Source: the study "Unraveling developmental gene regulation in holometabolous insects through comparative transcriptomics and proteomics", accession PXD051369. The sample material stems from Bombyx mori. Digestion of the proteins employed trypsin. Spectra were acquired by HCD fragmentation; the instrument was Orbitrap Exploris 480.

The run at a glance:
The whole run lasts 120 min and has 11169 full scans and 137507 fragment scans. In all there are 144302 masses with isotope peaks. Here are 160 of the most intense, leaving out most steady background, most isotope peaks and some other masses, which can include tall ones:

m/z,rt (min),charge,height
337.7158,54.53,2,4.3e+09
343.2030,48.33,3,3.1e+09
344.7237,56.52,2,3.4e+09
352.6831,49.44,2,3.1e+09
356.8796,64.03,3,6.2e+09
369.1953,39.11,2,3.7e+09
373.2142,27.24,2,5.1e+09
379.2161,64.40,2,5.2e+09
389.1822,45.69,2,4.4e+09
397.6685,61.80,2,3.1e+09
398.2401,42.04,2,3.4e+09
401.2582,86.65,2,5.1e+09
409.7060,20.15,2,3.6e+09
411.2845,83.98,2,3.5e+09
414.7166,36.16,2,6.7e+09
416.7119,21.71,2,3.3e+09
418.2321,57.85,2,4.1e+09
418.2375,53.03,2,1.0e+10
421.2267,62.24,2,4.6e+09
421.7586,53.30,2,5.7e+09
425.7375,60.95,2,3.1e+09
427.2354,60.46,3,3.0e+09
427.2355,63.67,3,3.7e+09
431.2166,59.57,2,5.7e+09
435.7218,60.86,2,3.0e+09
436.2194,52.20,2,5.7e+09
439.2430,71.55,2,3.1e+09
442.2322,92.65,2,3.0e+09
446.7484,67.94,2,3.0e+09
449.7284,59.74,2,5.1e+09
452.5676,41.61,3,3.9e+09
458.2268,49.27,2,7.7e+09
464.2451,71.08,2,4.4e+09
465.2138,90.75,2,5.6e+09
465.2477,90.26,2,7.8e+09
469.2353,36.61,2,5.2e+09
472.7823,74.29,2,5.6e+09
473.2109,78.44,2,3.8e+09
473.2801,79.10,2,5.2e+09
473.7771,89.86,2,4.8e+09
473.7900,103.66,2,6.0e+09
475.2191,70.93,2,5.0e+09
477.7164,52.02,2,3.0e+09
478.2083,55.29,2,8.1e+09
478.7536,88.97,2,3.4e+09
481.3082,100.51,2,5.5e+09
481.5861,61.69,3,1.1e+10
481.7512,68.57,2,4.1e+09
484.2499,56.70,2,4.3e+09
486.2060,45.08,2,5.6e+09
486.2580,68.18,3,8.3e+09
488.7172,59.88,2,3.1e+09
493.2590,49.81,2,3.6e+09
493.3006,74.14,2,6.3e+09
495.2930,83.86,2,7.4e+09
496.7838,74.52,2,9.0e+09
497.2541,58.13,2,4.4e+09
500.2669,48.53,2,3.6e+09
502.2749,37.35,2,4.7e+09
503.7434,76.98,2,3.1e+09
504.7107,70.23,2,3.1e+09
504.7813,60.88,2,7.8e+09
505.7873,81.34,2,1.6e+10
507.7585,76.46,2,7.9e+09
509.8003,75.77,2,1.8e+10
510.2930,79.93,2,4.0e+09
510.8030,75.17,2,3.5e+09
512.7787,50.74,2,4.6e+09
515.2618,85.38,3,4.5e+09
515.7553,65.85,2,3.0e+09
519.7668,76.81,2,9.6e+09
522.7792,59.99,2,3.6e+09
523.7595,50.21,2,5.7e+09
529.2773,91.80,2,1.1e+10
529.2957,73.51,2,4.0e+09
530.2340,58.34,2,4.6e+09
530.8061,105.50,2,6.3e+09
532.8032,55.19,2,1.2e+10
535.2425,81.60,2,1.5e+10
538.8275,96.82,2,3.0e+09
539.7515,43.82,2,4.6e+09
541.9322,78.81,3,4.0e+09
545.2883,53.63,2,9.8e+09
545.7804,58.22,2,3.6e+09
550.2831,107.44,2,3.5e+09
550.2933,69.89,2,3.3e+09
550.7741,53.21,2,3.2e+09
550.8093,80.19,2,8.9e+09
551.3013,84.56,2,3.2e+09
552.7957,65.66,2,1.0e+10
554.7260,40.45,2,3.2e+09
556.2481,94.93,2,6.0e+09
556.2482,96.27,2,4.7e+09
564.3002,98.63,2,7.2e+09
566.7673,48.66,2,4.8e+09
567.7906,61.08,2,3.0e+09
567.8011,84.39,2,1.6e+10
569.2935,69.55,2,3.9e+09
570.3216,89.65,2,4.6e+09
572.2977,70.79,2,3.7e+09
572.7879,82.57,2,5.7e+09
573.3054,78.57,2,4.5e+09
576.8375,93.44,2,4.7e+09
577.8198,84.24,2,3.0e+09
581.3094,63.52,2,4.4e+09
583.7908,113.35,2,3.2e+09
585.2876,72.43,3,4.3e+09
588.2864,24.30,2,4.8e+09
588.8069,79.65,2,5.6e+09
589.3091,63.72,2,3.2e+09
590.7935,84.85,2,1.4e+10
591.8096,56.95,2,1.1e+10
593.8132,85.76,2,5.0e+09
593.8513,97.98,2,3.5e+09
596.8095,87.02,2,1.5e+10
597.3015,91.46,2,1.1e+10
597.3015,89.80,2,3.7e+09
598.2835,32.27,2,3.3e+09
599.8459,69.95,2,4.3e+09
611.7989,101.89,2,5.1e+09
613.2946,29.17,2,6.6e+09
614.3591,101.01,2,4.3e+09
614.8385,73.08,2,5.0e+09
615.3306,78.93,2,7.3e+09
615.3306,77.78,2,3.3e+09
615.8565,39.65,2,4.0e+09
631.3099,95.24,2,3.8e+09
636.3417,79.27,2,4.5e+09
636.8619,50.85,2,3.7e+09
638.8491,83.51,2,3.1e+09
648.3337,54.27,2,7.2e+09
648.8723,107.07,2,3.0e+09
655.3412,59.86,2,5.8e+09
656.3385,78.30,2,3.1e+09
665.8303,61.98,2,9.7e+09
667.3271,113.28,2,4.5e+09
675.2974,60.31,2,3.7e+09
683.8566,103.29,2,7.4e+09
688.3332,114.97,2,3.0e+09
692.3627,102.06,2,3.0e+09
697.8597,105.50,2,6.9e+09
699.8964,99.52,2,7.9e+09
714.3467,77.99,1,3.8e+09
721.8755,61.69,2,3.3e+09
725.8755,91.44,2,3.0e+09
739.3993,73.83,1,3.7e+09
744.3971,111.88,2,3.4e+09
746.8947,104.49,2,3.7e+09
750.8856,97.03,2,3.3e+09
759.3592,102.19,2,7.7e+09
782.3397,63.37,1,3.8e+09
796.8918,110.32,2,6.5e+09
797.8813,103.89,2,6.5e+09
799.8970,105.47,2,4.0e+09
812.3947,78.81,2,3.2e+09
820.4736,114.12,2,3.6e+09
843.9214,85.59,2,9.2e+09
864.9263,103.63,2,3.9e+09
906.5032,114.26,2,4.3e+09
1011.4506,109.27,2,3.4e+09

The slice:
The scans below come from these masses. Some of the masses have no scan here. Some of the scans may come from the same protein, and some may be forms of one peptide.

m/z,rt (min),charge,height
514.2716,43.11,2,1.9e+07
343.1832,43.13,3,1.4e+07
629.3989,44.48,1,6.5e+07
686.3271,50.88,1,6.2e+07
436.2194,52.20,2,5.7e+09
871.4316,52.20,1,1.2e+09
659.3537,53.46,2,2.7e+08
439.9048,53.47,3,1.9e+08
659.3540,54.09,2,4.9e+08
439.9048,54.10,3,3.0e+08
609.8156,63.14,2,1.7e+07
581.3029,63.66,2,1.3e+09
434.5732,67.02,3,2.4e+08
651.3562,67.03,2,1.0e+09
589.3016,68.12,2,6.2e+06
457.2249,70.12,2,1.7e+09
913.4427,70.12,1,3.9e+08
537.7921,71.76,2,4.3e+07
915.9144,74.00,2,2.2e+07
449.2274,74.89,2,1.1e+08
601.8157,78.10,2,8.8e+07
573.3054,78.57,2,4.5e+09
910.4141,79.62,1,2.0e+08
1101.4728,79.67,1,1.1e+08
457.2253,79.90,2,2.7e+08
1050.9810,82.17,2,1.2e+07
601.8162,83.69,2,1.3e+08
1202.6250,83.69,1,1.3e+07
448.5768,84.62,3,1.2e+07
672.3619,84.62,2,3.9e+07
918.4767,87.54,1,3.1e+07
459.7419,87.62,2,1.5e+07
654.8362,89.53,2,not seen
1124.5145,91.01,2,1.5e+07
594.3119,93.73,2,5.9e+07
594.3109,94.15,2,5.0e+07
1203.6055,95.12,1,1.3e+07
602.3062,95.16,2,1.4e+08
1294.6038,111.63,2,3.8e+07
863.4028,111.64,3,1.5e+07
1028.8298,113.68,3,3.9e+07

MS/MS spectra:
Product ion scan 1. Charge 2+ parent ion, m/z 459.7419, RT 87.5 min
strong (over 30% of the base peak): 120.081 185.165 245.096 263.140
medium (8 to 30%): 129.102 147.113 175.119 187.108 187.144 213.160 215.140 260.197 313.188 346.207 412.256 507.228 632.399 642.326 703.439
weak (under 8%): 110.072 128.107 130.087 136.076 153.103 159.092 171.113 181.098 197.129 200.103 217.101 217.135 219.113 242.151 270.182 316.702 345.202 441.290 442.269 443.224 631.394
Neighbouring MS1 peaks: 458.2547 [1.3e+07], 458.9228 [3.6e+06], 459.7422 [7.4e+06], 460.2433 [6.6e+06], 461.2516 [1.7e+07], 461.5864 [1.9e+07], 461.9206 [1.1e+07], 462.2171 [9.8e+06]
Ranked matches:
  VLGAAPM[+15.9949]PF (fairly confident, 95%)
Explained peaks:
- immonium F, 120.081
- a(2), 185.165
- internal GAA, 200.103
- b(2), 213.160
- internal LGA, 242.151
- y(2), 263.140
- b(3), 270.182
- internal LGAA, 313.188
- b(5), 412.256
- y(4), 507.228
- y(7)-CH4SO, 642.326

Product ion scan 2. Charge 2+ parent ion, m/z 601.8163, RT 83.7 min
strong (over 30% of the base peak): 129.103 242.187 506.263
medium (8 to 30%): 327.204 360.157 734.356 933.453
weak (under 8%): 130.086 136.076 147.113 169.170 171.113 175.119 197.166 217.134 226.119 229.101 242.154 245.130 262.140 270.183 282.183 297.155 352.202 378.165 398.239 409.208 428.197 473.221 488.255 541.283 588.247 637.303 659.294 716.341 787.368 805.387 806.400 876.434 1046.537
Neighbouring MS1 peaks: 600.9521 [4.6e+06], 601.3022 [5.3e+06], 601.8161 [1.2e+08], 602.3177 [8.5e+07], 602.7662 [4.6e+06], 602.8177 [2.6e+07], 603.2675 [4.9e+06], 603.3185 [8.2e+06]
Ranked matches:
  [+57.0215]-VLGAAPMPFDK (fairly confident, 90%)
Explained peaks:
- a(1), 129.103
- y(1)-NH3, 130.086
- y(1), 147.113
- internal LG, 171.113
- internal PF-CO, 217.134
- internal PM, 229.101
- a(2), 242.187
- internal PF, 245.130
- y(2), 262.140
- b(2), 270.183
- internal GAAP, 297.155
- b(3), 327.204
- internal PFD, 360.157
- b(4), 398.239
- y(3), 409.208
- internal PMPF, 473.221
- y(4)-H2O, 488.255
- y(4), 506.263
- internal PMPFD, 588.247
- y(5), 637.303
- y(6)-H2O, 716.341
- y(6), 734.356
- y(7), 805.387
- y(8), 876.434
- y(9), 933.453
- y(10), 1046.537

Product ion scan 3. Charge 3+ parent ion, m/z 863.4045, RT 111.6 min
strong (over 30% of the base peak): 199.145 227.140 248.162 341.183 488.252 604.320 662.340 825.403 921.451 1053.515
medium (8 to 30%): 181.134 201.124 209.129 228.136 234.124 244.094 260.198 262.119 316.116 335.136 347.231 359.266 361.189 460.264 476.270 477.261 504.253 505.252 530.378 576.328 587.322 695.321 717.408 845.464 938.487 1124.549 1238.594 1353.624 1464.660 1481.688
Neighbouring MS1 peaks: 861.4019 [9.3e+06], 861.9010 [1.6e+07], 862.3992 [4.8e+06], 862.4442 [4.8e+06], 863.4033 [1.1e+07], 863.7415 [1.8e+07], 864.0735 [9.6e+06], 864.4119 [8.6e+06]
Ranked matches:
  [+42.0106]-AINFVGNYWQDNADLYGEEVTK (fairly confident, 90%)
Explained peaks:
- a(2), 199.145
- internal VT, 201.124
- b(2)-H2O, 209.129
- b(2), 227.140
- internal IN, 228.136
- internal NF-CO, 234.124
- internal QD, 244.094
- y(2), 248.162
- internal NF, 262.119
- internal GEE, 316.116
- internal GNY, 335.136
- b(3), 341.183
- y(3), 347.231
- internal NFV, 361.189
- y(4), 476.270
- b(4), 488.252
- b(5), 587.322
- y(6), 662.340
- y(7), 825.403
- b(8), 921.451
- y(8), 938.487
- y(9), 1053.515
- y(10), 1124.549
- y(11), 1238.594
- y(12), 1353.624
- b(12), 1464.660
- y(13), 1481.688

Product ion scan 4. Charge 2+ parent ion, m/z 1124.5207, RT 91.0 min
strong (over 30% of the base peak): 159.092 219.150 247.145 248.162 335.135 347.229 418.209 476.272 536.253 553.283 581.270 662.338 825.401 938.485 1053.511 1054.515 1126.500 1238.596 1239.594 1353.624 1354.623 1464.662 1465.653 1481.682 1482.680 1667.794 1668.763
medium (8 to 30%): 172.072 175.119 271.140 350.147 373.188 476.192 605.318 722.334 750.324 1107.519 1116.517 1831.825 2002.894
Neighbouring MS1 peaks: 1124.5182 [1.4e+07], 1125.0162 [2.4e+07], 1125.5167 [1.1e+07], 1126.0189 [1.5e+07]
Compared with scan 3, the neutral mass is about 340.16 Da lighter. Recurring here: scan 3's y(4), y(6), y(7), y(8), y(9), y(11), y(12) and y(13).
Ranked matches:
  FVGNYWQDNADLYGEEVTK (confident, 99%)
Explained peaks:
- immonium W, 159.092
- internal GN, 172.072
- a(2), 219.150
- b(2), 247.145
- y(2), 248.162
- internal VGN, 271.140
- internal GNY, 335.135
- y(3), 347.229
- b(4), 418.209
- y(4), 476.272
- a(5), 553.283
- b(5), 581.270
- y(5), 605.318
- y(6), 662.338
- b(6)-NH3, 750.324
- y(7), 825.401
- y(8), 938.485
- y(9), 1053.511
- y(9) iso1, 1054.515
- y(10)-NH3, 1107.519
- y(11), 1238.596
- y(11) iso1, 1239.594
- y(12), 1353.624
- y(13)-NH3, 1464.662
- y(13)-NH3 iso1, 1465.653
- y(13), 1481.682

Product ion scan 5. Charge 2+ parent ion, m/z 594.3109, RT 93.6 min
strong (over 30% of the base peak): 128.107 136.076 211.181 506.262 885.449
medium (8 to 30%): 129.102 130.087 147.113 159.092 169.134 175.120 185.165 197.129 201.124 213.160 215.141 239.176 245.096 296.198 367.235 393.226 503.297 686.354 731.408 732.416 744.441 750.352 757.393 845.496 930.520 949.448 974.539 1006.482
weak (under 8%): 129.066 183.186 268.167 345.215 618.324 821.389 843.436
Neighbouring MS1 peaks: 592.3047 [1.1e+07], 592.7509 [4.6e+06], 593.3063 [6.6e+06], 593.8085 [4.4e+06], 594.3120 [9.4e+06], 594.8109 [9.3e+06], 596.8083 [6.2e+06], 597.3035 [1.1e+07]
Ranked matches:
  [+26.0157]-VLGAAPM[+15.9949]PFDK (leaning, 80%)
Explained peaks:
- y(1)-H2O, 129.102
- y(1)-NH3, 130.087
- y(1), 147.113
- a(2), 211.181
- b(2), 239.176
- b(3), 296.198
- b(4), 367.235
- y(4), 506.262
- y(6)-CH4SO, 686.354
- y(6), 750.352
- y(7)-CH4SO, 757.393
- y(7), 821.389
- y(9)-CH4SO, 885.449
- y(9), 949.448

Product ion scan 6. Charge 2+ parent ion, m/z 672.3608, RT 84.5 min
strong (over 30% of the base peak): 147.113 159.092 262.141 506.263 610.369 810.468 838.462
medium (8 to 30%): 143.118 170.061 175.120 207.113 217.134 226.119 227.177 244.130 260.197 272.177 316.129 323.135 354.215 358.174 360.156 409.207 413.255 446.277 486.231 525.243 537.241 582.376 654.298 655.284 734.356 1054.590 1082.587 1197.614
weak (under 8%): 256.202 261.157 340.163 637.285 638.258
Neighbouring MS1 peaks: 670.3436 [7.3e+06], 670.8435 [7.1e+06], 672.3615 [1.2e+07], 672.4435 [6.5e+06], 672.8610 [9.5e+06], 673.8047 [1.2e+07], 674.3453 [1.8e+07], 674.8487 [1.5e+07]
Compared with scan 2, the neutral mass is about 141.09 Da heavier. The peaks in common include that scan's y(1), y(2), y(3), y(4) and y(6).
Ranked matches:
  [+42.0106]-RVLGAAPMPFDK (tentative, 55%)
Explained peaks:
- y(1), 147.113
- y(2)-H2O, 244.130
- y(2), 262.141
- b(7)++, 354.215
- internal PFD, 360.156
- y(3), 409.207
- y(4), 506.263
- a(6), 582.376
- b(6), 610.369
- y(6), 734.356
- a(8), 810.468
- b(8), 838.462
- a(10), 1054.590
- b(10), 1082.587
- b(11), 1197.614

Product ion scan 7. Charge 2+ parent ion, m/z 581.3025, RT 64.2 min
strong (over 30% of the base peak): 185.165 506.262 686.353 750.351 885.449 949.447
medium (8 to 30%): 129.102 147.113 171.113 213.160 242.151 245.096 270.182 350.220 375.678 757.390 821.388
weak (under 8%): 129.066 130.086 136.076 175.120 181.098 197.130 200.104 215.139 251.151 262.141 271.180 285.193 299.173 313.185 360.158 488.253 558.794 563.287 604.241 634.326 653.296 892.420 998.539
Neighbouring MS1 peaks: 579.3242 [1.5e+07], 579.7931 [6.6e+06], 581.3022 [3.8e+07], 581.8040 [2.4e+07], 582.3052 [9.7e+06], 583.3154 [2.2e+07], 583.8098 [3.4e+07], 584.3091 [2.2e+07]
Against scan 2, this peptide measures about 41.03 Da lighter. The peaks in common include that scan's y(1), y(2) and y(4). Shifted by that mass: scan 2's y(9) to 892.420 (y(8) here).
Ranked matches:
  VLGAAPM[+15.9949]PFDK (confident, 99%)
Explained peaks:
- internal GA, 129.066
- y(1)-H2O, 129.102
- y(1)-NH3, 130.086
- y(1), 147.113
- internal LG, 171.113
- a(2), 185.165
- internal GAA, 200.104
- b(2), 213.160
- internal LGA, 242.151
- internal PM[+15.9949], 245.096
- y(2), 262.141
- b(3), 270.182
- internal LGAA, 313.185
- internal PFD, 360.158
- y(6)++, 375.678
- y(4)-H2O, 488.253
- y(4), 506.262
- internal PM[+15.9949]PFD, 604.241
- y(5), 653.296
- y(6)-CH4SO, 686.353
- y(6), 750.351
- y(7)-CH4SO, 757.390
- y(7), 821.388
- y(9)-CH4SO, 885.449
- y(8), 892.420
- y(9), 949.447
- y(10)-CH4SO, 998.539

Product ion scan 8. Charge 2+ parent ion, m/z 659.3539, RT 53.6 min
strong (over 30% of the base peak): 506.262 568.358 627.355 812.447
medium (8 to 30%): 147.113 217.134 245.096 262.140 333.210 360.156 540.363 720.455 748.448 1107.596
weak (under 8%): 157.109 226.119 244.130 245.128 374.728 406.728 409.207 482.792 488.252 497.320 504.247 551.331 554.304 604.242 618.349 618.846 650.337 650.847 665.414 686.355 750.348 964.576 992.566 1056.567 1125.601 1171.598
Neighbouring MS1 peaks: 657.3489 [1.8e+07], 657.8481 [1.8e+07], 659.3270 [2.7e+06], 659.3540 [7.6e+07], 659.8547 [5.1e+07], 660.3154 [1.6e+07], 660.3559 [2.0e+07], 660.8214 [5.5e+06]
Compared with scan 7, the neutral mass is about 156.10 Da heavier. Shared peaks include scan 7's y(1), y(2), y(4) and y(6).
Ranked matches:
  RVLGAAPM[+15.9949]PFDK (confident, 99%)
Explained peaks:
- y(1), 147.113
- internal PF-CO, 217.134
- y(2)-H2O, 244.130
- internal PM[+15.9949], 245.096
- internal PF, 245.128
- y(2), 262.140
- b(7)++, 333.210
- internal PFD, 360.156
- b(8)++, 406.728
- y(3), 409.207
- y(4)-H2O, 488.252
- b(5), 497.320
- y(4), 506.262
- a(6), 540.363
- b(6)-NH3, 551.331
- b(6), 568.358
- internal PM[+15.9949]PFD, 604.242
- precursor-CH4SO++, 627.355
- precursor-NH3++, 650.847
- b(7), 665.414
- y(6)-CH4SO, 686.355
- b(8)-CH4SO, 748.448
- y(6), 750.348
- b(8), 812.447
- b(10)-CH4SO, 992.566
- b(10), 1056.567
- b(11)-CH4SO, 1107.596
- b(11), 1171.598

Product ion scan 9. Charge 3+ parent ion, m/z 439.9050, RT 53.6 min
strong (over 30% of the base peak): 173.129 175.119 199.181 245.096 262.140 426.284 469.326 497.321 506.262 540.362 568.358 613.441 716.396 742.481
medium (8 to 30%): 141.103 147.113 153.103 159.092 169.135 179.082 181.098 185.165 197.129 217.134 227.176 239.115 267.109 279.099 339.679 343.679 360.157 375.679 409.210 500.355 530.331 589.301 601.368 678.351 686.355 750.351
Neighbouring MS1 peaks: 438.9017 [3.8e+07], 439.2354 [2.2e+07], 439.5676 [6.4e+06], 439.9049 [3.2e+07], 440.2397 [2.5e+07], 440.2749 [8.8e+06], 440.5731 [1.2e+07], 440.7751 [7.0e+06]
Same neutral mass as scan 8, in a different charge state and at about the same time. Shared peaks include that scan's b(5), b(6), y(1), y(2), y(3), y(4) and y(6).
Ranked matches:
  RVLGAAPM[+15.9949]PFDK (confident, 99%)
Explained peaks:
- y(1), 147.113
- y(2), 262.140
- y(6)-CH4SO++, 343.679
- internal PFD, 360.157
- y(6)++, 375.679
- y(3), 409.210
- b(4), 426.284
- a(5), 469.326
- b(5), 497.321
- y(4), 506.262
- a(6), 540.362
- b(6), 568.358
- y(5)-CH4SO, 589.301
- y(6)-CH4SO, 686.355
- y(6), 750.351

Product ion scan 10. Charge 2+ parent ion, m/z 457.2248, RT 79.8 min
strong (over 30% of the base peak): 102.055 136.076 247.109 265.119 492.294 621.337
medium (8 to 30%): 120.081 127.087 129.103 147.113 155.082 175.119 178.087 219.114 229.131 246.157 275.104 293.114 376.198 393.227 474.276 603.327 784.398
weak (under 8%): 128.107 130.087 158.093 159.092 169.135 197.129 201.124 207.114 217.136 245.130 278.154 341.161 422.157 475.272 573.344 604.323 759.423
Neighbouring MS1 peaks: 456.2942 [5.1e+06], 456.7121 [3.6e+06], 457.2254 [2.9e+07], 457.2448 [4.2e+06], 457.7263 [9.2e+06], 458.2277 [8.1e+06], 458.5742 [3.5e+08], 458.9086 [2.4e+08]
Ranked matches:
  [+42.0106]-SYEVFAR (fairly confident, 90%)
Explained peaks:
- a(1), 102.055
- immonium F, 120.081
- immonium Y, 136.076
- y(1)-NH3, 158.093
- y(1), 175.119
- internal FA, 219.114
- y(2)-NH3, 229.131
- y(2), 246.157
- a(2), 265.119
- b(2)-H2O, 275.104
- b(2), 293.114
- y(3)-NH3, 376.198
- y(3), 393.227
- b(3), 422.157
- y(4)-NH3, 475.272
- y(4), 492.294
- y(5)-H2O, 603.327
- y(5), 621.337
- y(6), 784.398

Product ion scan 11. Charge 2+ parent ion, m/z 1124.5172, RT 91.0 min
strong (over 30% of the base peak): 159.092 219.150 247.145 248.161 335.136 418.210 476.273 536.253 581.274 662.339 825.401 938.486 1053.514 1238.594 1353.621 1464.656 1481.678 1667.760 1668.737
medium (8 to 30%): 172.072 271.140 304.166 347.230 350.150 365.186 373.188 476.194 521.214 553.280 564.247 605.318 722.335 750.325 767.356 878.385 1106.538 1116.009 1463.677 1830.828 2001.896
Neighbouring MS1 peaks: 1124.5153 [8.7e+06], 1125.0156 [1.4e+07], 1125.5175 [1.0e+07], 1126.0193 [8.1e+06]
The same precursor as scan 4 and at about the same time. Recurring here: scan 4's y(5), y(6), y(7), y(8), y(9), y(11), y(12) and y(13).
Ranked matches:
  FVGNYWQDNADLYGEEVTK (confident, 99%)
Explained peaks:
- immonium W, 159.092
- internal GN, 172.072
- a(2), 219.150
- b(2), 247.145
- y(2), 248.161
- internal VGN, 271.140
- b(3), 304.166
- internal GNY, 335.136
- y(3), 347.230
- internal YW, 350.150
- b(4), 418.210
- y(4), 476.273
- internal GNYW, 521.214
- a(5), 553.280
- b(5)-NH3, 564.247
- b(5), 581.274
- y(5), 605.318
- y(6), 662.339
- b(6)-NH3, 750.325
- b(6), 767.356
- y(7), 825.401
- b(7)-NH3, 878.385
- y(8), 938.486
- y(9), 1053.514
- y(10)-H2O, 1106.538
- precursor-NH3++, 1116.009
- y(11), 1238.594
- y(12), 1353.621
- y(13)-H2O, 1463.677
- y(13)-NH3, 1464.656
- y(13), 1481.678
- y(14), 1667.760
- y(15), 1830.828
- y(17), 2001.896

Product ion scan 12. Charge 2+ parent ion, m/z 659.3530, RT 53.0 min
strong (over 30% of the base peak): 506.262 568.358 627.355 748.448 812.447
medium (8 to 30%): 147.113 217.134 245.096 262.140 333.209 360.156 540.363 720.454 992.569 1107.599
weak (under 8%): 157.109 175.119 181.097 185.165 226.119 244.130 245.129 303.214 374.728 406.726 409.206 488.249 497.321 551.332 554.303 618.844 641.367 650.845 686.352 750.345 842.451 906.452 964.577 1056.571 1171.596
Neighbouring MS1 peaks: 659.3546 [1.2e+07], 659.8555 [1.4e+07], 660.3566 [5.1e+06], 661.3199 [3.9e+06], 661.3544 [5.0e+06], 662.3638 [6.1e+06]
The same neutral mass as scan 9, in a different charge state. Shared peaks include scan 9's b(5), b(6), y(1), y(2), y(3), y(4) and y(6).
Ranked matches:
  RVLGAAPM[+15.9949]PFDK (confident, 99%)
Explained peaks:
- y(1), 147.113
- internal PF-CO, 217.134
- y(2)-H2O, 244.130
- internal PM[+15.9949], 245.096
- internal PF, 245.129
- y(2), 262.140
- b(7)++, 333.209
- internal PFD, 360.156
- b(8)++, 406.726
- y(3), 409.206
- y(4)-H2O, 488.249
- b(5), 497.321
- y(4), 506.262
- a(6), 540.363
- b(6)-NH3, 551.332
- b(6), 568.358
- precursor-CH4SO++, 627.355
- precursor-NH3++, 650.845
- y(6)-CH4SO, 686.352
- b(8)-CH4SO, 748.448
- y(6), 750.345
- b(8), 812.447
- b(10)-CH4SO, 992.569
- b(10), 1056.571
- b(11)-CH4SO, 1107.599
- b(11), 1171.596

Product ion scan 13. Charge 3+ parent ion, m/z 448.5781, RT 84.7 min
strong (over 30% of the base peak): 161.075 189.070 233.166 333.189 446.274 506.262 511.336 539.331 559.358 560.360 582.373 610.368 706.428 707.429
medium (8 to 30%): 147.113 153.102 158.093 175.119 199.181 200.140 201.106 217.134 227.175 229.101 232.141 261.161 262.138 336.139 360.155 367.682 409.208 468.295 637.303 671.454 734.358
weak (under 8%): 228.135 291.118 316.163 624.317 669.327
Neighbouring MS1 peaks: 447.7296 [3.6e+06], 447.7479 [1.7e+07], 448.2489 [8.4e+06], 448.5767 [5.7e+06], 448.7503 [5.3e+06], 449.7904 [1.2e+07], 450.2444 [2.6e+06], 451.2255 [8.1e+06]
Against scan 8, the neutral mass is about 26.02 Da heavier. Shared peaks include that scan's y(1), y(2), y(3) and y(4).
Ranked matches:
  [+42.0106]-RVLGAAPMPFDK (leaning, 80%)
Explained peaks:
- y(1), 147.113
- b(5)-H2O++, 261.161
- y(2), 262.138
- internal PFD, 360.155
- y(6)++, 367.682
- y(3), 409.208
- b(4), 468.295
- y(4), 506.262
- a(5), 511.336
- b(5), 539.331
- a(6), 582.373
- b(6), 610.368
- y(5), 637.303
- y(6), 734.358

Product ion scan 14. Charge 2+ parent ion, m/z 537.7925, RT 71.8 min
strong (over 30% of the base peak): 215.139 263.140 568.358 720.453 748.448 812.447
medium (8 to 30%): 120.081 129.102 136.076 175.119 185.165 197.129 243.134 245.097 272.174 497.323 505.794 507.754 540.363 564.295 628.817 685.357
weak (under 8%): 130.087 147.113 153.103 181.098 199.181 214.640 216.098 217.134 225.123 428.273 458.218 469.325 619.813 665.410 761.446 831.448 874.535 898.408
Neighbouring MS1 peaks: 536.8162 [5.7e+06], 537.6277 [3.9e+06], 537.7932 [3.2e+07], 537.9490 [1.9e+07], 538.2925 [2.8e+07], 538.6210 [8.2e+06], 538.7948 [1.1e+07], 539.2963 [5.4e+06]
Against scan 12, the neutral mass is about 243.12 Da lighter. Shared peaks include scan 12's b(5), b(6) and b(8). Moved by the same mass: scan 12's y(4) to 263.140 (y(2) here).
Ranked matches:
  RVLGAAPM[+15.9949]PF (leaning, 65%)
Explained peaks:
- immonium F, 120.081
- y(2), 263.140
- a(5), 469.325
- b(5), 497.323
- precursor-CH4SO++, 505.794
- a(6), 540.363
- b(6), 568.358
- b(7), 665.410
- b(8)-CH4SO, 748.448
- b(8), 812.447

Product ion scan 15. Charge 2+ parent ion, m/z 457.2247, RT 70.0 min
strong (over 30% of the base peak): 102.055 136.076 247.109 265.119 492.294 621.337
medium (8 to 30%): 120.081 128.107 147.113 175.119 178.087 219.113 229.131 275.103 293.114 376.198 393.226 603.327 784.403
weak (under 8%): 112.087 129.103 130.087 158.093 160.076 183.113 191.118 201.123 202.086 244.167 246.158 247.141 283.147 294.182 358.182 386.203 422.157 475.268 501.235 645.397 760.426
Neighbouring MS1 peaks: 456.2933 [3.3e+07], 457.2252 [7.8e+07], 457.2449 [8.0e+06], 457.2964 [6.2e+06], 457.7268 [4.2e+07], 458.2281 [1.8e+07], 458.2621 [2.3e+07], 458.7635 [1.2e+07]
The same precursor as scan 10, but 10 min earlier. Recurring here: that scan's b(2), b(3), y(1), y(2), y(3), y(4), y(5) and y(6).
Ranked matches:
  [+42.0106]-SYEVFAR (fairly confident, 90%)
Explained peaks:
- a(1), 102.055
- immonium R-NH3, 112.087
- immonium F, 120.081
- immonium Y, 136.076
- y(1)-NH3, 158.093
- y(1), 175.119
- internal FA-CO, 191.118
- internal FA, 219.113
- y(2)-NH3, 229.131
- y(2), 246.158
- a(2), 265.119
- b(2)-H2O, 275.103
- b(2), 293.114
- y(3)-NH3, 376.198
- y(3), 393.226
- b(3), 422.157
- y(4)-NH3, 475.268
- y(4), 492.294
- y(5)-H2O, 603.327
- y(5), 621.337
- y(6), 784.403

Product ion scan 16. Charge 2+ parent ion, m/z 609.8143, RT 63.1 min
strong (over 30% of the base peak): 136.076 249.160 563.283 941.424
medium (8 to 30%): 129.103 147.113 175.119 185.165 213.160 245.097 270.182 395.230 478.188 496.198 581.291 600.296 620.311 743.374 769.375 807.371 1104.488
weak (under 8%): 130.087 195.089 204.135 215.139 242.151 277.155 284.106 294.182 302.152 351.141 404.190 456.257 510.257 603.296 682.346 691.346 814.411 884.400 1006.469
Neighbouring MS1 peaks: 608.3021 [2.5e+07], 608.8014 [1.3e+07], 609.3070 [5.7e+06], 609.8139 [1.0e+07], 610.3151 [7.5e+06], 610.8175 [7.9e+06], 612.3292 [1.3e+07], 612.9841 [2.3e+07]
Relative to scan 7, the neutral mass is about 57.02 Da heavier. The peaks in common include that scan's b(2), b(3) and y(1). Shifted by that mass, divided by the ion's charge: scan 7's y(4) to 563.283, y(6) to 807.371, y(6)++ to 404.190, y(9) to 1006.469.
Ranked matches:
  VLGAAPM[+15.9949]PFD[+57.0215]K (leaning, 70%)
Explained peaks:
- y(1)-H2O, 129.103
- y(1)-NH3, 130.087
- y(1), 147.113
- a(2), 185.165
- b(2), 213.160
- internal LGA, 242.151
- b(3), 270.182
- y(6)++, 404.190
- y(4), 563.283
- y(6)-CH4SO, 743.374
- y(6), 807.371
- y(7)-CH4SO, 814.411
- y(9), 1006.469

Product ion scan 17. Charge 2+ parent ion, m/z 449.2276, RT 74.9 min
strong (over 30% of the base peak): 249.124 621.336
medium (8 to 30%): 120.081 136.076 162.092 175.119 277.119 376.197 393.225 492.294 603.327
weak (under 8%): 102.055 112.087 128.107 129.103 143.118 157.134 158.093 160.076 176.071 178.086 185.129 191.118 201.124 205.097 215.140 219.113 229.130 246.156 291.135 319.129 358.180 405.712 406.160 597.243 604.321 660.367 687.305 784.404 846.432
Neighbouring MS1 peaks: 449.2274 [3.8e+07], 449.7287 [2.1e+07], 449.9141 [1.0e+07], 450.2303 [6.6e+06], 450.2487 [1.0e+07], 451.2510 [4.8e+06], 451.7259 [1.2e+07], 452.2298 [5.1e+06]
Relative to scan 15, this peptide measures about 15.99 Da lighter. The peaks in common include scan 15's y(1), y(2), y(3), y(4), y(5) and y(6). Shifted by that mass: that scan's b(2) to 277.119, b(3) to 406.160.
Ranked matches:
  [+26.0157]-SYEVFAR (leaning, 80%)
Explained peaks:
- immonium E, 102.055
- immonium R-NH3, 112.087
- immonium F, 120.081
- immonium Y, 136.076
- y(1)-NH3, 158.093
- y(1), 175.119
- internal FA-CO, 191.118
- internal FA, 219.113
- y(2)-NH3, 229.130
- y(2), 246.156
- a(2), 249.124
- b(2), 277.119
- y(3)-NH3, 376.197
- y(3), 393.225
- b(3), 406.160
- y(4), 492.294
- y(5)-H2O, 603.327
- y(5), 621.336
- y(6), 784.404

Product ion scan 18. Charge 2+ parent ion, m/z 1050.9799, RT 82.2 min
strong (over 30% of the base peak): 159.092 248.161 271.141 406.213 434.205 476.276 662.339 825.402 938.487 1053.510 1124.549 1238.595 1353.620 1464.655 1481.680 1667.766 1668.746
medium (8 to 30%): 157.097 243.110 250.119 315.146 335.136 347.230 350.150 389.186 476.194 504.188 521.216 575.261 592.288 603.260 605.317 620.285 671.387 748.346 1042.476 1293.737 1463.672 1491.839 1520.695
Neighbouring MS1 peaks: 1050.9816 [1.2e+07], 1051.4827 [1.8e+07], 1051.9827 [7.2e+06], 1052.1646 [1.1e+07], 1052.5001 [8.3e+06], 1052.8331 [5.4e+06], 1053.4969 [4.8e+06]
Relative to scan 11, this peptide measures about 147.07 Da lighter. Recurring here: scan 11's y(6), y(7), y(8), y(9), y(11), y(12), y(13) and y(14). Shifted by that mass: that scan's b(3) to 157.097 (b(2) here), b(4) to 271.141 (b(3) here), b(5) to 434.205 (b(4) here), b(6) to 620.285 (b(5) here).
Ranked matches:
  VGNYWQDNADLYGEEVTK (confident, 99%)
Explained peaks:
- b(2), 157.097
- immonium W, 159.092
- y(2), 248.161
- b(3), 271.141
- internal WQ, 315.146
- internal GNY, 335.136
- y(3), 347.230
- internal YW, 350.150
- a(4), 406.213
- b(4), 434.205
- y(4), 476.276
- internal GNYW, 521.216
- a(5), 592.288
- b(5)-NH3, 603.260
- y(5), 605.317
- b(5), 620.285
- y(6), 662.339
- b(6), 748.346
- y(7), 825.402
- y(8), 938.487
- precursor-NH3++, 1042.476
- y(9), 1053.510
- y(10), 1124.549
- y(11), 1238.595
- y(12), 1353.620
- y(13)-H2O, 1463.672
- y(13)-NH3, 1464.655
- y(13), 1481.680
- y(14), 1667.766

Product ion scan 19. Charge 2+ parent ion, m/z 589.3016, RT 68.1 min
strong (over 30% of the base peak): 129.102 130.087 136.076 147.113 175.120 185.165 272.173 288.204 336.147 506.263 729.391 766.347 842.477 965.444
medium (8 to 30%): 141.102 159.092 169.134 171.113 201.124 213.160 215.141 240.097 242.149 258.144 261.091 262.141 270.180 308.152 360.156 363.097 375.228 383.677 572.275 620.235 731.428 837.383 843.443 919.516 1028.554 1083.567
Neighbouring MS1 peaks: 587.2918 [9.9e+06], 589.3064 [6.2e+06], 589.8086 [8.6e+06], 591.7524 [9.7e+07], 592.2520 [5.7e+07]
Relative to scan 2, the neutral mass is about 25.03 Da lighter. The peaks in common include scan 2's y(1), y(2) and y(4).
Ranked matches:
  VLGAAPM[+31.9898]PFDK (fairly confident, 90%)
Explained peaks:
- y(1)-H2O, 129.102
- y(1)-NH3, 130.087
- y(1), 147.113
- internal LG, 171.113
- a(2), 185.165
- b(2), 213.160
- internal LGA, 242.149
- internal PM[+31.9898], 261.091
- y(2), 262.141
- b(3), 270.180
- internal PFD, 360.156
- y(6)++, 383.677
- y(4), 506.263
- y(6), 766.347
- y(7), 837.383
- y(9), 965.444

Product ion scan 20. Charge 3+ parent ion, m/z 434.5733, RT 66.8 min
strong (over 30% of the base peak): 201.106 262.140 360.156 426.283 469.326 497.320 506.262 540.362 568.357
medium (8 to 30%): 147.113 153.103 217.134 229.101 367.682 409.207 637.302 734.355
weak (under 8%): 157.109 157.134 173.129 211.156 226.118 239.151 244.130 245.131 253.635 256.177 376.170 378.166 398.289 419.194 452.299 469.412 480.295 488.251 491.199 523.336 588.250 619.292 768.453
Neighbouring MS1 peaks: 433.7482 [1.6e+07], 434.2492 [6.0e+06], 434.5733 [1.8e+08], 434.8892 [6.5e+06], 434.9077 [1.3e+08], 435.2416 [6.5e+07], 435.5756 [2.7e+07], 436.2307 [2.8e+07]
Relative to scan 12, this peptide measures about 15.99 Da lighter. Shared peaks include scan 12's b(5), b(6), y(1), y(2), y(3) and y(4). Moved by the same mass: that scan's y(6) to 734.355.
Ranked matches:
  RVLGAAPMPFDK (confident, 99%)
Explained peaks:
- y(1), 147.113
- internal PM-CO, 201.106
- internal PF-CO, 217.134
- internal PM, 229.101
- b(2)-NH3, 239.151
- y(2)-H2O, 244.130
- internal PF, 245.131
- y(4)++, 253.635
- b(2), 256.177
- y(2), 262.140
- internal PFD, 360.156
- y(6)++, 367.682
- internal MPF, 376.170
- a(4), 398.289
- y(3), 409.207
- b(4), 426.283
- a(5), 469.326
- b(5)-NH3, 480.295
- y(4)-H2O, 488.251
- internal MPFD, 491.199
- b(5), 497.320
- y(4), 506.262
- a(6), 540.362
- b(6), 568.357
- internal PMPFD, 588.250
- y(5)-H2O, 619.292
- y(5), 637.302
- y(6), 734.355

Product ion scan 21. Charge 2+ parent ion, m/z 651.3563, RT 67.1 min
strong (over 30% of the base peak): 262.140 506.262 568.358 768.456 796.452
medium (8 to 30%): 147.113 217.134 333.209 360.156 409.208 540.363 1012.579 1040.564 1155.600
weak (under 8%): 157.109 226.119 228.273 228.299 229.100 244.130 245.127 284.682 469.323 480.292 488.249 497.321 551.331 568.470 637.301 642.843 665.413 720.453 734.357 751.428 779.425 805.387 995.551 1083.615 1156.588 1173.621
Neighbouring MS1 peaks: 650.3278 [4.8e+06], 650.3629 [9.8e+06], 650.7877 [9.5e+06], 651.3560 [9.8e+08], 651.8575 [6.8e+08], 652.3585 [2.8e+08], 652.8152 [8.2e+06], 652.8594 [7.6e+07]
Same neutral mass as scan 20, in a different charge state and at about the same time. The peaks in common include scan 20's b(5), b(6), y(1), y(2), y(3), y(4), y(5) and y(6).
Ranked matches:
  RVLGAAPMPFDK (confident, 99%)
Explained peaks:
- y(1), 147.113
- internal PF-CO, 217.134
- internal PM, 229.100
- y(2)-H2O, 244.130
- internal PF, 245.127
- y(2), 262.140
- b(6)++, 284.682
- b(7)++, 333.209
- internal PFD, 360.156
- y(3), 409.208
- a(5), 469.323
- b(5)-NH3, 480.292
- y(4)-H2O, 488.249
- b(5), 497.321
- y(4), 506.262
- a(6), 540.363
- b(6)-NH3, 551.331
- b(6), 568.358
- y(5), 637.301
- precursor-NH3++, 642.843
- b(7), 665.413
- y(6), 734.357
- a(8), 768.456
- b(8)-NH3, 779.425
- b(8), 796.452
- y(7), 805.387
- a(10), 1012.579
- b(10), 1040.564
- b(11), 1155.600

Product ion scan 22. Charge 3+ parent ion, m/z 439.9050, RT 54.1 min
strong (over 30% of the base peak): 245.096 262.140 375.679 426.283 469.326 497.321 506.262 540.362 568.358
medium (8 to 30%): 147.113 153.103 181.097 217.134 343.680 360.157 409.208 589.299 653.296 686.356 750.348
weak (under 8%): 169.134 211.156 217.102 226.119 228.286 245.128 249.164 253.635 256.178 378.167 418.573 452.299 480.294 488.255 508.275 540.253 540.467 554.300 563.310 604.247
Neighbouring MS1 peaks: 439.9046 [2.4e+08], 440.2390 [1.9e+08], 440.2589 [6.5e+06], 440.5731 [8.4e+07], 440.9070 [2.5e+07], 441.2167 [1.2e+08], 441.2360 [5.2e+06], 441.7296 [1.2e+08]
The same precursor as scan 9. Recurring here: scan 9's b(5), b(6), y(1), y(2), y(3), y(4), y(6) and y(6)++.
Ranked matches:
  RVLGAAPM[+15.9949]PFDK (confident, 99%)
Explained peaks:
- y(1), 147.113
- internal PM[+15.9949]-CO, 217.102
- internal PF-CO, 217.134
- internal PM[+15.9949], 245.096
- internal PF, 245.128
- b(5)++, 249.164
- y(4)++, 253.635
- b(2), 256.178
- y(2), 262.140
- y(6)-CH4SO++, 343.680
- internal PFD, 360.157
- y(6)++, 375.679
- y(3), 409.208
- precursor-CH4SO+++, 418.573
- b(4), 426.283
- a(5), 469.326
- b(5)-NH3, 480.294
- y(4)-H2O, 488.255
- b(5), 497.321
- y(4), 506.262
- a(6), 540.362
- b(6), 568.358
- y(5)-CH4SO, 589.299
- internal PM[+15.9949]PFD, 604.247
- y(5), 653.296
- y(6)-CH4SO, 686.356
- y(6), 750.348

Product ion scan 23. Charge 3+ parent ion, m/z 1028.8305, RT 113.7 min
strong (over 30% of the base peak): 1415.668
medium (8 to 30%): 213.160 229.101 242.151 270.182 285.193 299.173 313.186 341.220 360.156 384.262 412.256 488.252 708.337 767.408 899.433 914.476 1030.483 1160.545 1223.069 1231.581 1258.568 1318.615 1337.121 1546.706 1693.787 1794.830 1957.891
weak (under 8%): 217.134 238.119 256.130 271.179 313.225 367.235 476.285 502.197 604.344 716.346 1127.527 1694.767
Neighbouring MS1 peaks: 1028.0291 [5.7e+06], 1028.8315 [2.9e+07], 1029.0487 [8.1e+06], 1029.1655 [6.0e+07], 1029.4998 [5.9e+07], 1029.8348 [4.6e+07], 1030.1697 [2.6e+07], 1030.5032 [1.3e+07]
Against scan 19, the neutral mass is about 1906.88 Da heavier. Shared peaks include scan 19's b(2) and b(3). Shifted by that mass, divided by the ion's charge: scan 19's y(6)++ to 1337.121 (y(22)++ here).
Ranked matches:
  VLGAAPMPFDKYTFMPSAMDFYQTSLR (confident, 99%)
Explained peaks:
- b(2), 213.160
- internal PM, 229.101
- internal PSA-H2O, 238.119
- internal LGA, 242.151
- internal PSA, 256.130
- b(3), 270.182
- y(2)-NH3, 271.179
- internal LGAA, 313.186
- a(4), 313.225
- b(4), 341.220
- internal PFD, 360.156
- a(5), 384.262
- b(5), 412.256
- y(4), 476.285
- internal PFDK, 488.252
- internal PSAMD, 502.197
- y(5), 604.344
- y(12)++, 708.337
- internal PMPFDK, 716.346
- y(6), 767.408
- y(7), 914.476
- y(9), 1160.545
- y(20)++, 1223.069
- y(10), 1231.581
- y(11), 1318.615
- y(22)++, 1337.121
- y(12), 1415.668
- y(13), 1546.706
- y(14), 1693.787
- y(15), 1794.830
- y(16), 1957.891

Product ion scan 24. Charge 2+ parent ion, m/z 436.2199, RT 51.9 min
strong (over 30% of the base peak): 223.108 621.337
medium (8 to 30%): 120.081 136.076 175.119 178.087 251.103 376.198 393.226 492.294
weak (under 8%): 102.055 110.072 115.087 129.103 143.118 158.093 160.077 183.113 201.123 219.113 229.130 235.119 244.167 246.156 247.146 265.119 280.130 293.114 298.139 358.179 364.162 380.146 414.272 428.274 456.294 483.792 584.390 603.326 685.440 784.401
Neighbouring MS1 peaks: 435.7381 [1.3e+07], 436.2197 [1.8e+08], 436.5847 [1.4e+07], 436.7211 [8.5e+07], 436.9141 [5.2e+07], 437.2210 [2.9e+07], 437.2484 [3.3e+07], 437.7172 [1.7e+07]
Compared with scan 15, the neutral mass is about 42.01 Da lighter. Shared peaks include scan 15's y(1), y(2), y(3), y(4), y(5) and y(6). Moved by the same mass: scan 15's b(2) to 251.103, b(3) to 380.146.
Ranked matches:
  SYEVFAR (confident, 99%)
Explained peaks:
- immonium E, 102.055
- immonium F, 120.081
- immonium Y, 136.076
- y(1)-NH3, 158.093
- y(1), 175.119
- internal FA, 219.113
- a(2), 223.108
- y(2)-NH3, 229.130
- y(2), 246.156
- internal VF, 247.146
- b(2), 251.103
- internal YE-CO, 265.119
- internal YE, 293.114
- y(3)-NH3, 376.198
- b(3), 380.146
- y(3), 393.226
- y(4), 492.294
- y(5)-H2O, 603.326
- y(5), 621.337
- y(6), 784.401

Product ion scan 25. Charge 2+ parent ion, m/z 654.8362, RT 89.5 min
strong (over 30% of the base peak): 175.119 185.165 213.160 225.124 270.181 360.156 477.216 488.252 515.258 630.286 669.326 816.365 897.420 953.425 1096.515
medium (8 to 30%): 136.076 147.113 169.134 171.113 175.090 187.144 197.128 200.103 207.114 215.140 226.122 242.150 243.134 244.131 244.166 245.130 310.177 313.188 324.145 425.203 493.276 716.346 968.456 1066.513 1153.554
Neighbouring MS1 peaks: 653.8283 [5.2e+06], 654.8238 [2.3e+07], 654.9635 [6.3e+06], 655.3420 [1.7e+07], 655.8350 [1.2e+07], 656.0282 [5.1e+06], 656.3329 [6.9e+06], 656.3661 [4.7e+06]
Against scan 19, this peptide measures about 131.07 Da heavier. The peaks in common include scan 19's b(2) and b(3). Shifted by that mass: that scan's y(6) to 897.420 (y(7) here), y(7) to 968.456 (y(8) here), y(9) to 1096.515 (y(10) here).
Ranked matches:
  VLGAAPMPFDKY (confident, 99%)
Explained peaks:
- immonium Y, 136.076
- a(2), 185.165
- internal GAA, 200.103
- b(2), 213.160
- internal LGA, 242.150
- b(3), 270.181
- y(2), 310.177
- internal LGAA, 313.188
- internal PFD, 360.156
- y(3), 425.203
- internal PFDK, 488.252
- y(5), 669.326
- internal PMPFDK, 716.346
- y(7), 897.420
- y(8), 968.456
- y(10), 1096.515

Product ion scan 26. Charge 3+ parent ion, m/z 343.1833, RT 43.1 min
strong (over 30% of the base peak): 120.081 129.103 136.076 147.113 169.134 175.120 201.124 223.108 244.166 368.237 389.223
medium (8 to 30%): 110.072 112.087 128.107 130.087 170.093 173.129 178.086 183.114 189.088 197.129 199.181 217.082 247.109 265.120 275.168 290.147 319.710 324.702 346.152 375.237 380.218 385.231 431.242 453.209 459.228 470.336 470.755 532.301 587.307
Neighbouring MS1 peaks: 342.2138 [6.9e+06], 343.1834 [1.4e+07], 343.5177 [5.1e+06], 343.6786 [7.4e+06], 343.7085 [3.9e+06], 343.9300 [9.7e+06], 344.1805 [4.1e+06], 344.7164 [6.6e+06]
Ranked matches:
  SYEVFARR (confident, 99%)
Explained peaks:
- immonium R-NH3, 112.087
- immonium F, 120.081
- immonium Y, 136.076
- y(1), 175.120
- a(2), 223.108
- y(4)++, 275.168
- y(5)++, 324.702
- y(6)-H2O++, 380.218
- y(3)-NH3, 385.231
- y(6)++, 389.223
- y(7)++, 470.755
- y(4)-NH3, 532.301

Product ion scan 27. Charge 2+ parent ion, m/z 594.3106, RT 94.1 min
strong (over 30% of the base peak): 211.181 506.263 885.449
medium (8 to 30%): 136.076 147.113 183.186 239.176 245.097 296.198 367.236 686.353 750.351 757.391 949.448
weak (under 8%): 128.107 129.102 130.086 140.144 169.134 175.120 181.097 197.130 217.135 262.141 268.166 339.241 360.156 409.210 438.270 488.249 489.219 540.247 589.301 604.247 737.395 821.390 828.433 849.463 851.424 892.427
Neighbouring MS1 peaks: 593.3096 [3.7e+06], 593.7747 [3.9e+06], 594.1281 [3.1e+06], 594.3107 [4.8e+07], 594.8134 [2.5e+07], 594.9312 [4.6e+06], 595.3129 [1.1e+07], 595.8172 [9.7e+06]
Compared with scan 7, the neutral mass is about 26.02 Da heavier. Shared peaks include scan 7's y(1), y(2), y(4), y(6), y(7), y(8) and y(9). Shifted by that mass: that scan's b(2) to 239.176, b(3) to 296.198.
Ranked matches:
  [+26.0157]-VLGAAPM[+15.9949]PFDK (leaning, 80%)
  [+26.0157]-VLGAAP[+15.9949]MPFDK (doubtful, 5%)
Explained peaks for the leading candidate:
- y(1)-H2O, 129.102
- y(1)-NH3, 130.086
- y(1), 147.113
- a(2), 211.181
- b(2), 239.176
- internal PM[+15.9949], 245.097
- y(2), 262.141
- b(3), 296.198
- a(4), 339.241
- internal PFD, 360.156
- b(4), 367.236
- y(3), 409.210
- b(5), 438.270
- y(4)-H2O, 488.249
- internal PM[+15.9949]PF, 489.219
- y(4), 506.263
- y(5)-CH4SO, 589.301
- internal PM[+15.9949]PFD, 604.247
- y(6)-CH4SO, 686.353
- y(6), 750.351
- y(7)-CH4SO, 757.391
- y(7), 821.390
- y(8)-CH4SO, 828.433
- y(9)-CH4SO, 885.449
- y(8), 892.427
- y(9), 949.448

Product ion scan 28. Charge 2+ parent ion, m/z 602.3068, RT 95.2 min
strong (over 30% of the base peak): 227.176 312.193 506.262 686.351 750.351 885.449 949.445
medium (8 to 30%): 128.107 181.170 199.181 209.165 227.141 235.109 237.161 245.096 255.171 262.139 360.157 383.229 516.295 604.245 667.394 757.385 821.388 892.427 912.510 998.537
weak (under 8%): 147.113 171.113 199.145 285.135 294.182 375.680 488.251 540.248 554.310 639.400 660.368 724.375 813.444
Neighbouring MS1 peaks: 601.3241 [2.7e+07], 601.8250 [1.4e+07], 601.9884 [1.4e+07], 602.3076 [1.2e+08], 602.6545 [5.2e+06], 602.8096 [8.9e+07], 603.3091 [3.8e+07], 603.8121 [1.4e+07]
Compared with scan 7, the neutral mass is about 42.01 Da heavier. The peaks in common include scan 7's y(1), y(2), y(4), y(6), y(6)++, y(7), y(8) and y(9). Moved by the same mass: that scan's b(2) to 255.171, b(3) to 312.193.
Ranked matches:
  [+42.0106]-VLGAAPM[+15.9949]PFDK (fairly confident, 85%)
Explained peaks:
- y(1), 147.113
- internal LG, 171.113
- a(2), 227.176
- b(2)-H2O, 237.161
- internal PM[+15.9949], 245.096
- b(2), 255.171
- y(2), 262.139
- b(3)-H2O, 294.182
- b(3), 312.193
- internal PFD, 360.157
- y(6)++, 375.680
- b(4), 383.229
- y(4)-H2O, 488.251
- y(4), 506.262
- internal PM[+15.9949]PFD, 604.245
- y(6)-CH4SO, 686.351
- y(6), 750.351
- y(7)-CH4SO, 757.385
- y(7), 821.388
- y(9)-CH4SO, 885.449
- y(8), 892.427
- y(9), 949.445
- y(10)-CH4SO, 998.537

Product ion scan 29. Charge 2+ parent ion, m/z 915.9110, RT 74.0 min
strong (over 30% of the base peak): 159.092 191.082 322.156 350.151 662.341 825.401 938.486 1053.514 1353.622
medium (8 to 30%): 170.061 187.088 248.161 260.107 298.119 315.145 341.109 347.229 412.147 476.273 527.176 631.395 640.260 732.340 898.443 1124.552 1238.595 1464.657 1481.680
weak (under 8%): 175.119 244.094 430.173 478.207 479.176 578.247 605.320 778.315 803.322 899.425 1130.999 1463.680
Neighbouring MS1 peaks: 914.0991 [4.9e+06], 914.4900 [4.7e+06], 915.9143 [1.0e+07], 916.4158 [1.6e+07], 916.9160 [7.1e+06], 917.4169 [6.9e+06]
Against scan 18, this peptide measures about 270.14 Da lighter. Shared peaks include that scan's y(6), y(7), y(8), y(9), y(10), y(11), y(12) and y(13). Shifted by that mass: that scan's b(5) to 350.151 (b(2) here), b(6) to 478.207 (b(3) here).
Ranked matches:
  YWQDNADLYGEEVTK (confident, 99%)
Explained peaks:
- immonium W, 159.092
- internal QD, 244.094
- y(2), 248.161
- internal WQ, 315.145
- a(2), 322.156
- y(3), 347.229
- b(2), 350.151
- internal WQD, 430.173
- y(4), 476.273
- b(3), 478.207
- internal YGEE, 479.176
- y(5), 605.320
- y(6), 662.341
- y(13)-H2O++, 732.340
- b(6), 778.315
- y(7), 825.401
- y(8), 938.486
- y(9), 1053.514
- y(10), 1124.552
- y(11), 1238.595
- y(12), 1353.622
- y(13)-H2O, 1463.680
- y(13)-NH3, 1464.657
- y(13), 1481.680

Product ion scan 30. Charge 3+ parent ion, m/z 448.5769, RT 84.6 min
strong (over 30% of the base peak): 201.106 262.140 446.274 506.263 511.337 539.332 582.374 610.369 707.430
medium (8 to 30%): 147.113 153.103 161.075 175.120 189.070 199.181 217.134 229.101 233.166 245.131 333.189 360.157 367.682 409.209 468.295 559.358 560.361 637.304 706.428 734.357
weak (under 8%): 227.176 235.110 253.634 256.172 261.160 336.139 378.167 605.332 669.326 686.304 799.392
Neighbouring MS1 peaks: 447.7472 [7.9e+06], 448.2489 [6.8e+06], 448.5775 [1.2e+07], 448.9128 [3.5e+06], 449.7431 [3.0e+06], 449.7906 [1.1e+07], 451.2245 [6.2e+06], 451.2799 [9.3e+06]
Compared with scan 20, this peptide measures about 42.01 Da heavier. The peaks in common include scan 20's y(1), y(2), y(3), y(4), y(4)++, y(5), y(6) and y(6)++. Moved by the same mass: that scan's b(4) to 468.295, b(5) to 539.332, b(6) to 610.369.
Ranked matches:
  [+42.0106]-RVLGAAPMPFDK (leaning, 75%)
Explained peaks:
- y(1), 147.113
- internal PM-CO, 201.106
- internal PF-CO, 217.134
- internal PM, 229.101
- internal PF, 245.131
- y(4)++, 253.634
- y(2), 262.140
- internal PFD, 360.157
- y(6)++, 367.682
- y(3), 409.209
- b(4), 468.295
- y(4), 506.263
- a(5), 511.337
- b(5), 539.332
- a(6), 582.374
- b(6), 610.369
- y(5), 637.304
- y(6), 734.357

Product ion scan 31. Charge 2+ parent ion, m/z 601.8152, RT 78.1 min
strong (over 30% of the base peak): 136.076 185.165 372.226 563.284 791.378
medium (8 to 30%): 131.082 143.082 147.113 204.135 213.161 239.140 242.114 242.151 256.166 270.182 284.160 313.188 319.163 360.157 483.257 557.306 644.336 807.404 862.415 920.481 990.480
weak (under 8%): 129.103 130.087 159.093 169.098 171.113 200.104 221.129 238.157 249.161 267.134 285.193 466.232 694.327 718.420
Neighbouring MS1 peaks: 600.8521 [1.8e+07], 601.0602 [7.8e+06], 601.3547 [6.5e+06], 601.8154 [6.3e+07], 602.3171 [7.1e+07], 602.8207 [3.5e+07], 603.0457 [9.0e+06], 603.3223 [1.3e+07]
Compared with scan 19, the neutral mass is about 25.03 Da heavier. The peaks in common include scan 19's b(2), b(3) and y(1). Shifted by that mass: scan 19's y(6) to 791.378, y(7) to 862.415, y(9) to 990.480.
Ranked matches:
  VLGAAPMPFD[+57.0215]K (leaning, 70%)
Explained peaks:
- y(1)-H2O, 129.103
- y(1)-NH3, 130.087
- internal AA, 143.082
- y(1), 147.113
- internal AP, 169.098
- internal LG, 171.113
- a(2), 185.165
- internal GAA, 200.104
- b(2), 213.161
- internal LGA, 242.151
- b(3), 270.182
- internal LGAA, 313.188
- y(2), 319.163
- y(3), 466.232
- y(4), 563.284
- y(5), 694.327
- y(6), 791.378
- y(7), 862.415
- y(9), 990.480

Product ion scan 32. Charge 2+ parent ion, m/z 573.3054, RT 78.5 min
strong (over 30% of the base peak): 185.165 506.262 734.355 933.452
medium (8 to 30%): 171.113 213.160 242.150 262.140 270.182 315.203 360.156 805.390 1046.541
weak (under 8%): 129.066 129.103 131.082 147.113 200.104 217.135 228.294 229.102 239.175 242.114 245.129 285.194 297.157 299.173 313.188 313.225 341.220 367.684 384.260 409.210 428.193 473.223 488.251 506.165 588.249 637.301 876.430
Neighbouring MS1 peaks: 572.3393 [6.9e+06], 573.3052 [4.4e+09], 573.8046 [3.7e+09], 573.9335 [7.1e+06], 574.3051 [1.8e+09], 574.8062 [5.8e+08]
Against scan 2, the neutral mass is about 57.02 Da lighter. Recurring here: scan 2's y(3), y(4), y(5), y(6), y(7), y(8), y(9) and y(10). Moved by the same mass: scan 2's b(2) to 213.160, b(3) to 270.182, b(4) to 341.220.
Ranked matches:
  VLGAAPMPFDK (confident, 99%)
Explained peaks:
- internal GA, 129.066
- y(1)-H2O, 129.103
- y(1), 147.113
- internal LG, 171.113
- a(2), 185.165
- internal GAA, 200.104
- b(2), 213.160
- internal PF-CO, 217.135
- internal PM, 229.102
- internal LGA, 242.150
- internal PF, 245.129
- y(2), 262.140
- b(3), 270.182
- internal GAAP, 297.157
- internal LGAA, 313.188
- a(4), 313.225
- b(4), 341.220
- internal PFD, 360.156
- y(6)++, 367.684
- y(3), 409.210
- internal PMPF, 473.223
- y(4)-H2O, 488.251
- y(4), 506.262
- internal PMPFD, 588.249
- y(5), 637.301
- y(6), 734.355
- y(7), 805.390
- y(8), 876.430
- y(9), 933.452
- y(10), 1046.541

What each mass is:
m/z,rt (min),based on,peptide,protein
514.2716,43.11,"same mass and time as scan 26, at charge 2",SYEVFARR,SP2
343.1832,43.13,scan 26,SYEVFARR,SP2
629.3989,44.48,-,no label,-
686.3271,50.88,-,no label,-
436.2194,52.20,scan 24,SYEVFAR,SP2
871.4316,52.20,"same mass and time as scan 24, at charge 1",SYEVFAR,SP2
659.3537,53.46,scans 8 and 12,RVLGAAPM[+15.9949]PFDK,SP2
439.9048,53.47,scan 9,RVLGAAPM[+15.9949]PFDK,SP2
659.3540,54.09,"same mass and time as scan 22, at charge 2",RVLGAAPM[+15.9949]PFDK,SP2
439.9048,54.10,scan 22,RVLGAAPM[+15.9949]PFDK,SP2
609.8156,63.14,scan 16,VLGAAPM[+15.9949]PFD[+57.0215]K (uncertain),"SP2, if the peptide is right"
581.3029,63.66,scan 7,VLGAAPM[+15.9949]PFDK,SP2
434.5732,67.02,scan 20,RVLGAAPMPFDK,SP2
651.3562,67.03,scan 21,RVLGAAPMPFDK,SP2
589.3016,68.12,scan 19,VLGAAPM[+31.9898]PFDK,SP2
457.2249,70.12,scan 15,[+42.0106]-SYEVFAR,SP2
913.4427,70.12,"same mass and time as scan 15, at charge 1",[+42.0106]-SYEVFAR,SP2
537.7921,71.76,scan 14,RVLGAAPM[+15.9949]PF (uncertain),"SP2, if the peptide is right"
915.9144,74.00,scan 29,YWQDNADLYGEEVTK,SP2
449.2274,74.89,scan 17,[+26.0157]-SYEVFAR (uncertain),"SP2, if the peptide is right"
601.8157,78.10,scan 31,VLGAAPMPFD[+57.0215]K (uncertain),"SP2, if the peptide is right"
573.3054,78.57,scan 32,VLGAAPMPFDK,SP2
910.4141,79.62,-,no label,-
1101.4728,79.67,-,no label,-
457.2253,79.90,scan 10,[+42.0106]-SYEVFAR,SP2
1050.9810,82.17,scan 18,VGNYWQDNADLYGEEVTK,SP2
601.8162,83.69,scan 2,[+57.0215]-VLGAAPMPFDK,SP2
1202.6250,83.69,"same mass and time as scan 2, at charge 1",[+57.0215]-VLGAAPMPFDK,SP2
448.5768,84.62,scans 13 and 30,[+42.0106]-RVLGAAPMPFDK (uncertain),"SP2, if the peptide is right"
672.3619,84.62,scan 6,[+42.0106]-RVLGAAPMPFDK (uncertain),"SP2, if the peptide is right"
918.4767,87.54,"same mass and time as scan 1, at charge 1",VLGAAPM[+15.9949]PF,SP2
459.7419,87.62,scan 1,VLGAAPM[+15.9949]PF,SP2
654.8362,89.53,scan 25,VLGAAPMPFDKY,SP2
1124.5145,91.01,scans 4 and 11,FVGNYWQDNADLYGEEVTK,SP2
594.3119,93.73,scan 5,[+26.0157]-VLGAAPM[+15.9949]PFDK (uncertain),"SP2, if the peptide is right"
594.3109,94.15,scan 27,[+26.0157]-VLGAAPM[+15.9949]PFDK (site uncertain),SP2
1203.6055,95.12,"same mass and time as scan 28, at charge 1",[+42.0106]-VLGAAPM[+15.9949]PFDK,SP2
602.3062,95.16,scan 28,[+42.0106]-VLGAAPM[+15.9949]PFDK,SP2
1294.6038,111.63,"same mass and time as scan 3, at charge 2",[+42.0106]-AINFVGNYWQDNADLYGEEVTK,SP2
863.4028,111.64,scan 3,[+42.0106]-AINFVGNYWQDNADLYGEEVTK,SP2
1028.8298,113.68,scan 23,VLGAAPMPFDKYTFMPSAMDFYQTSLR,SP2

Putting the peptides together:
- Scans 1, 2, 3, 4, 7, 8, 9, 10, 11, 12, 15, 18, 19, 20, 21, 22, 23, 24, 25, 26, 27, 28, 29 and 32: 11 peptides of Sex-specific storage-protein 2 (SP2, P20613). These scans cover residues 363-384 and 389-423 of its 704 residues. Scans 5, 6, 13, 14, 16, 17, 30 and 31 may belong here too.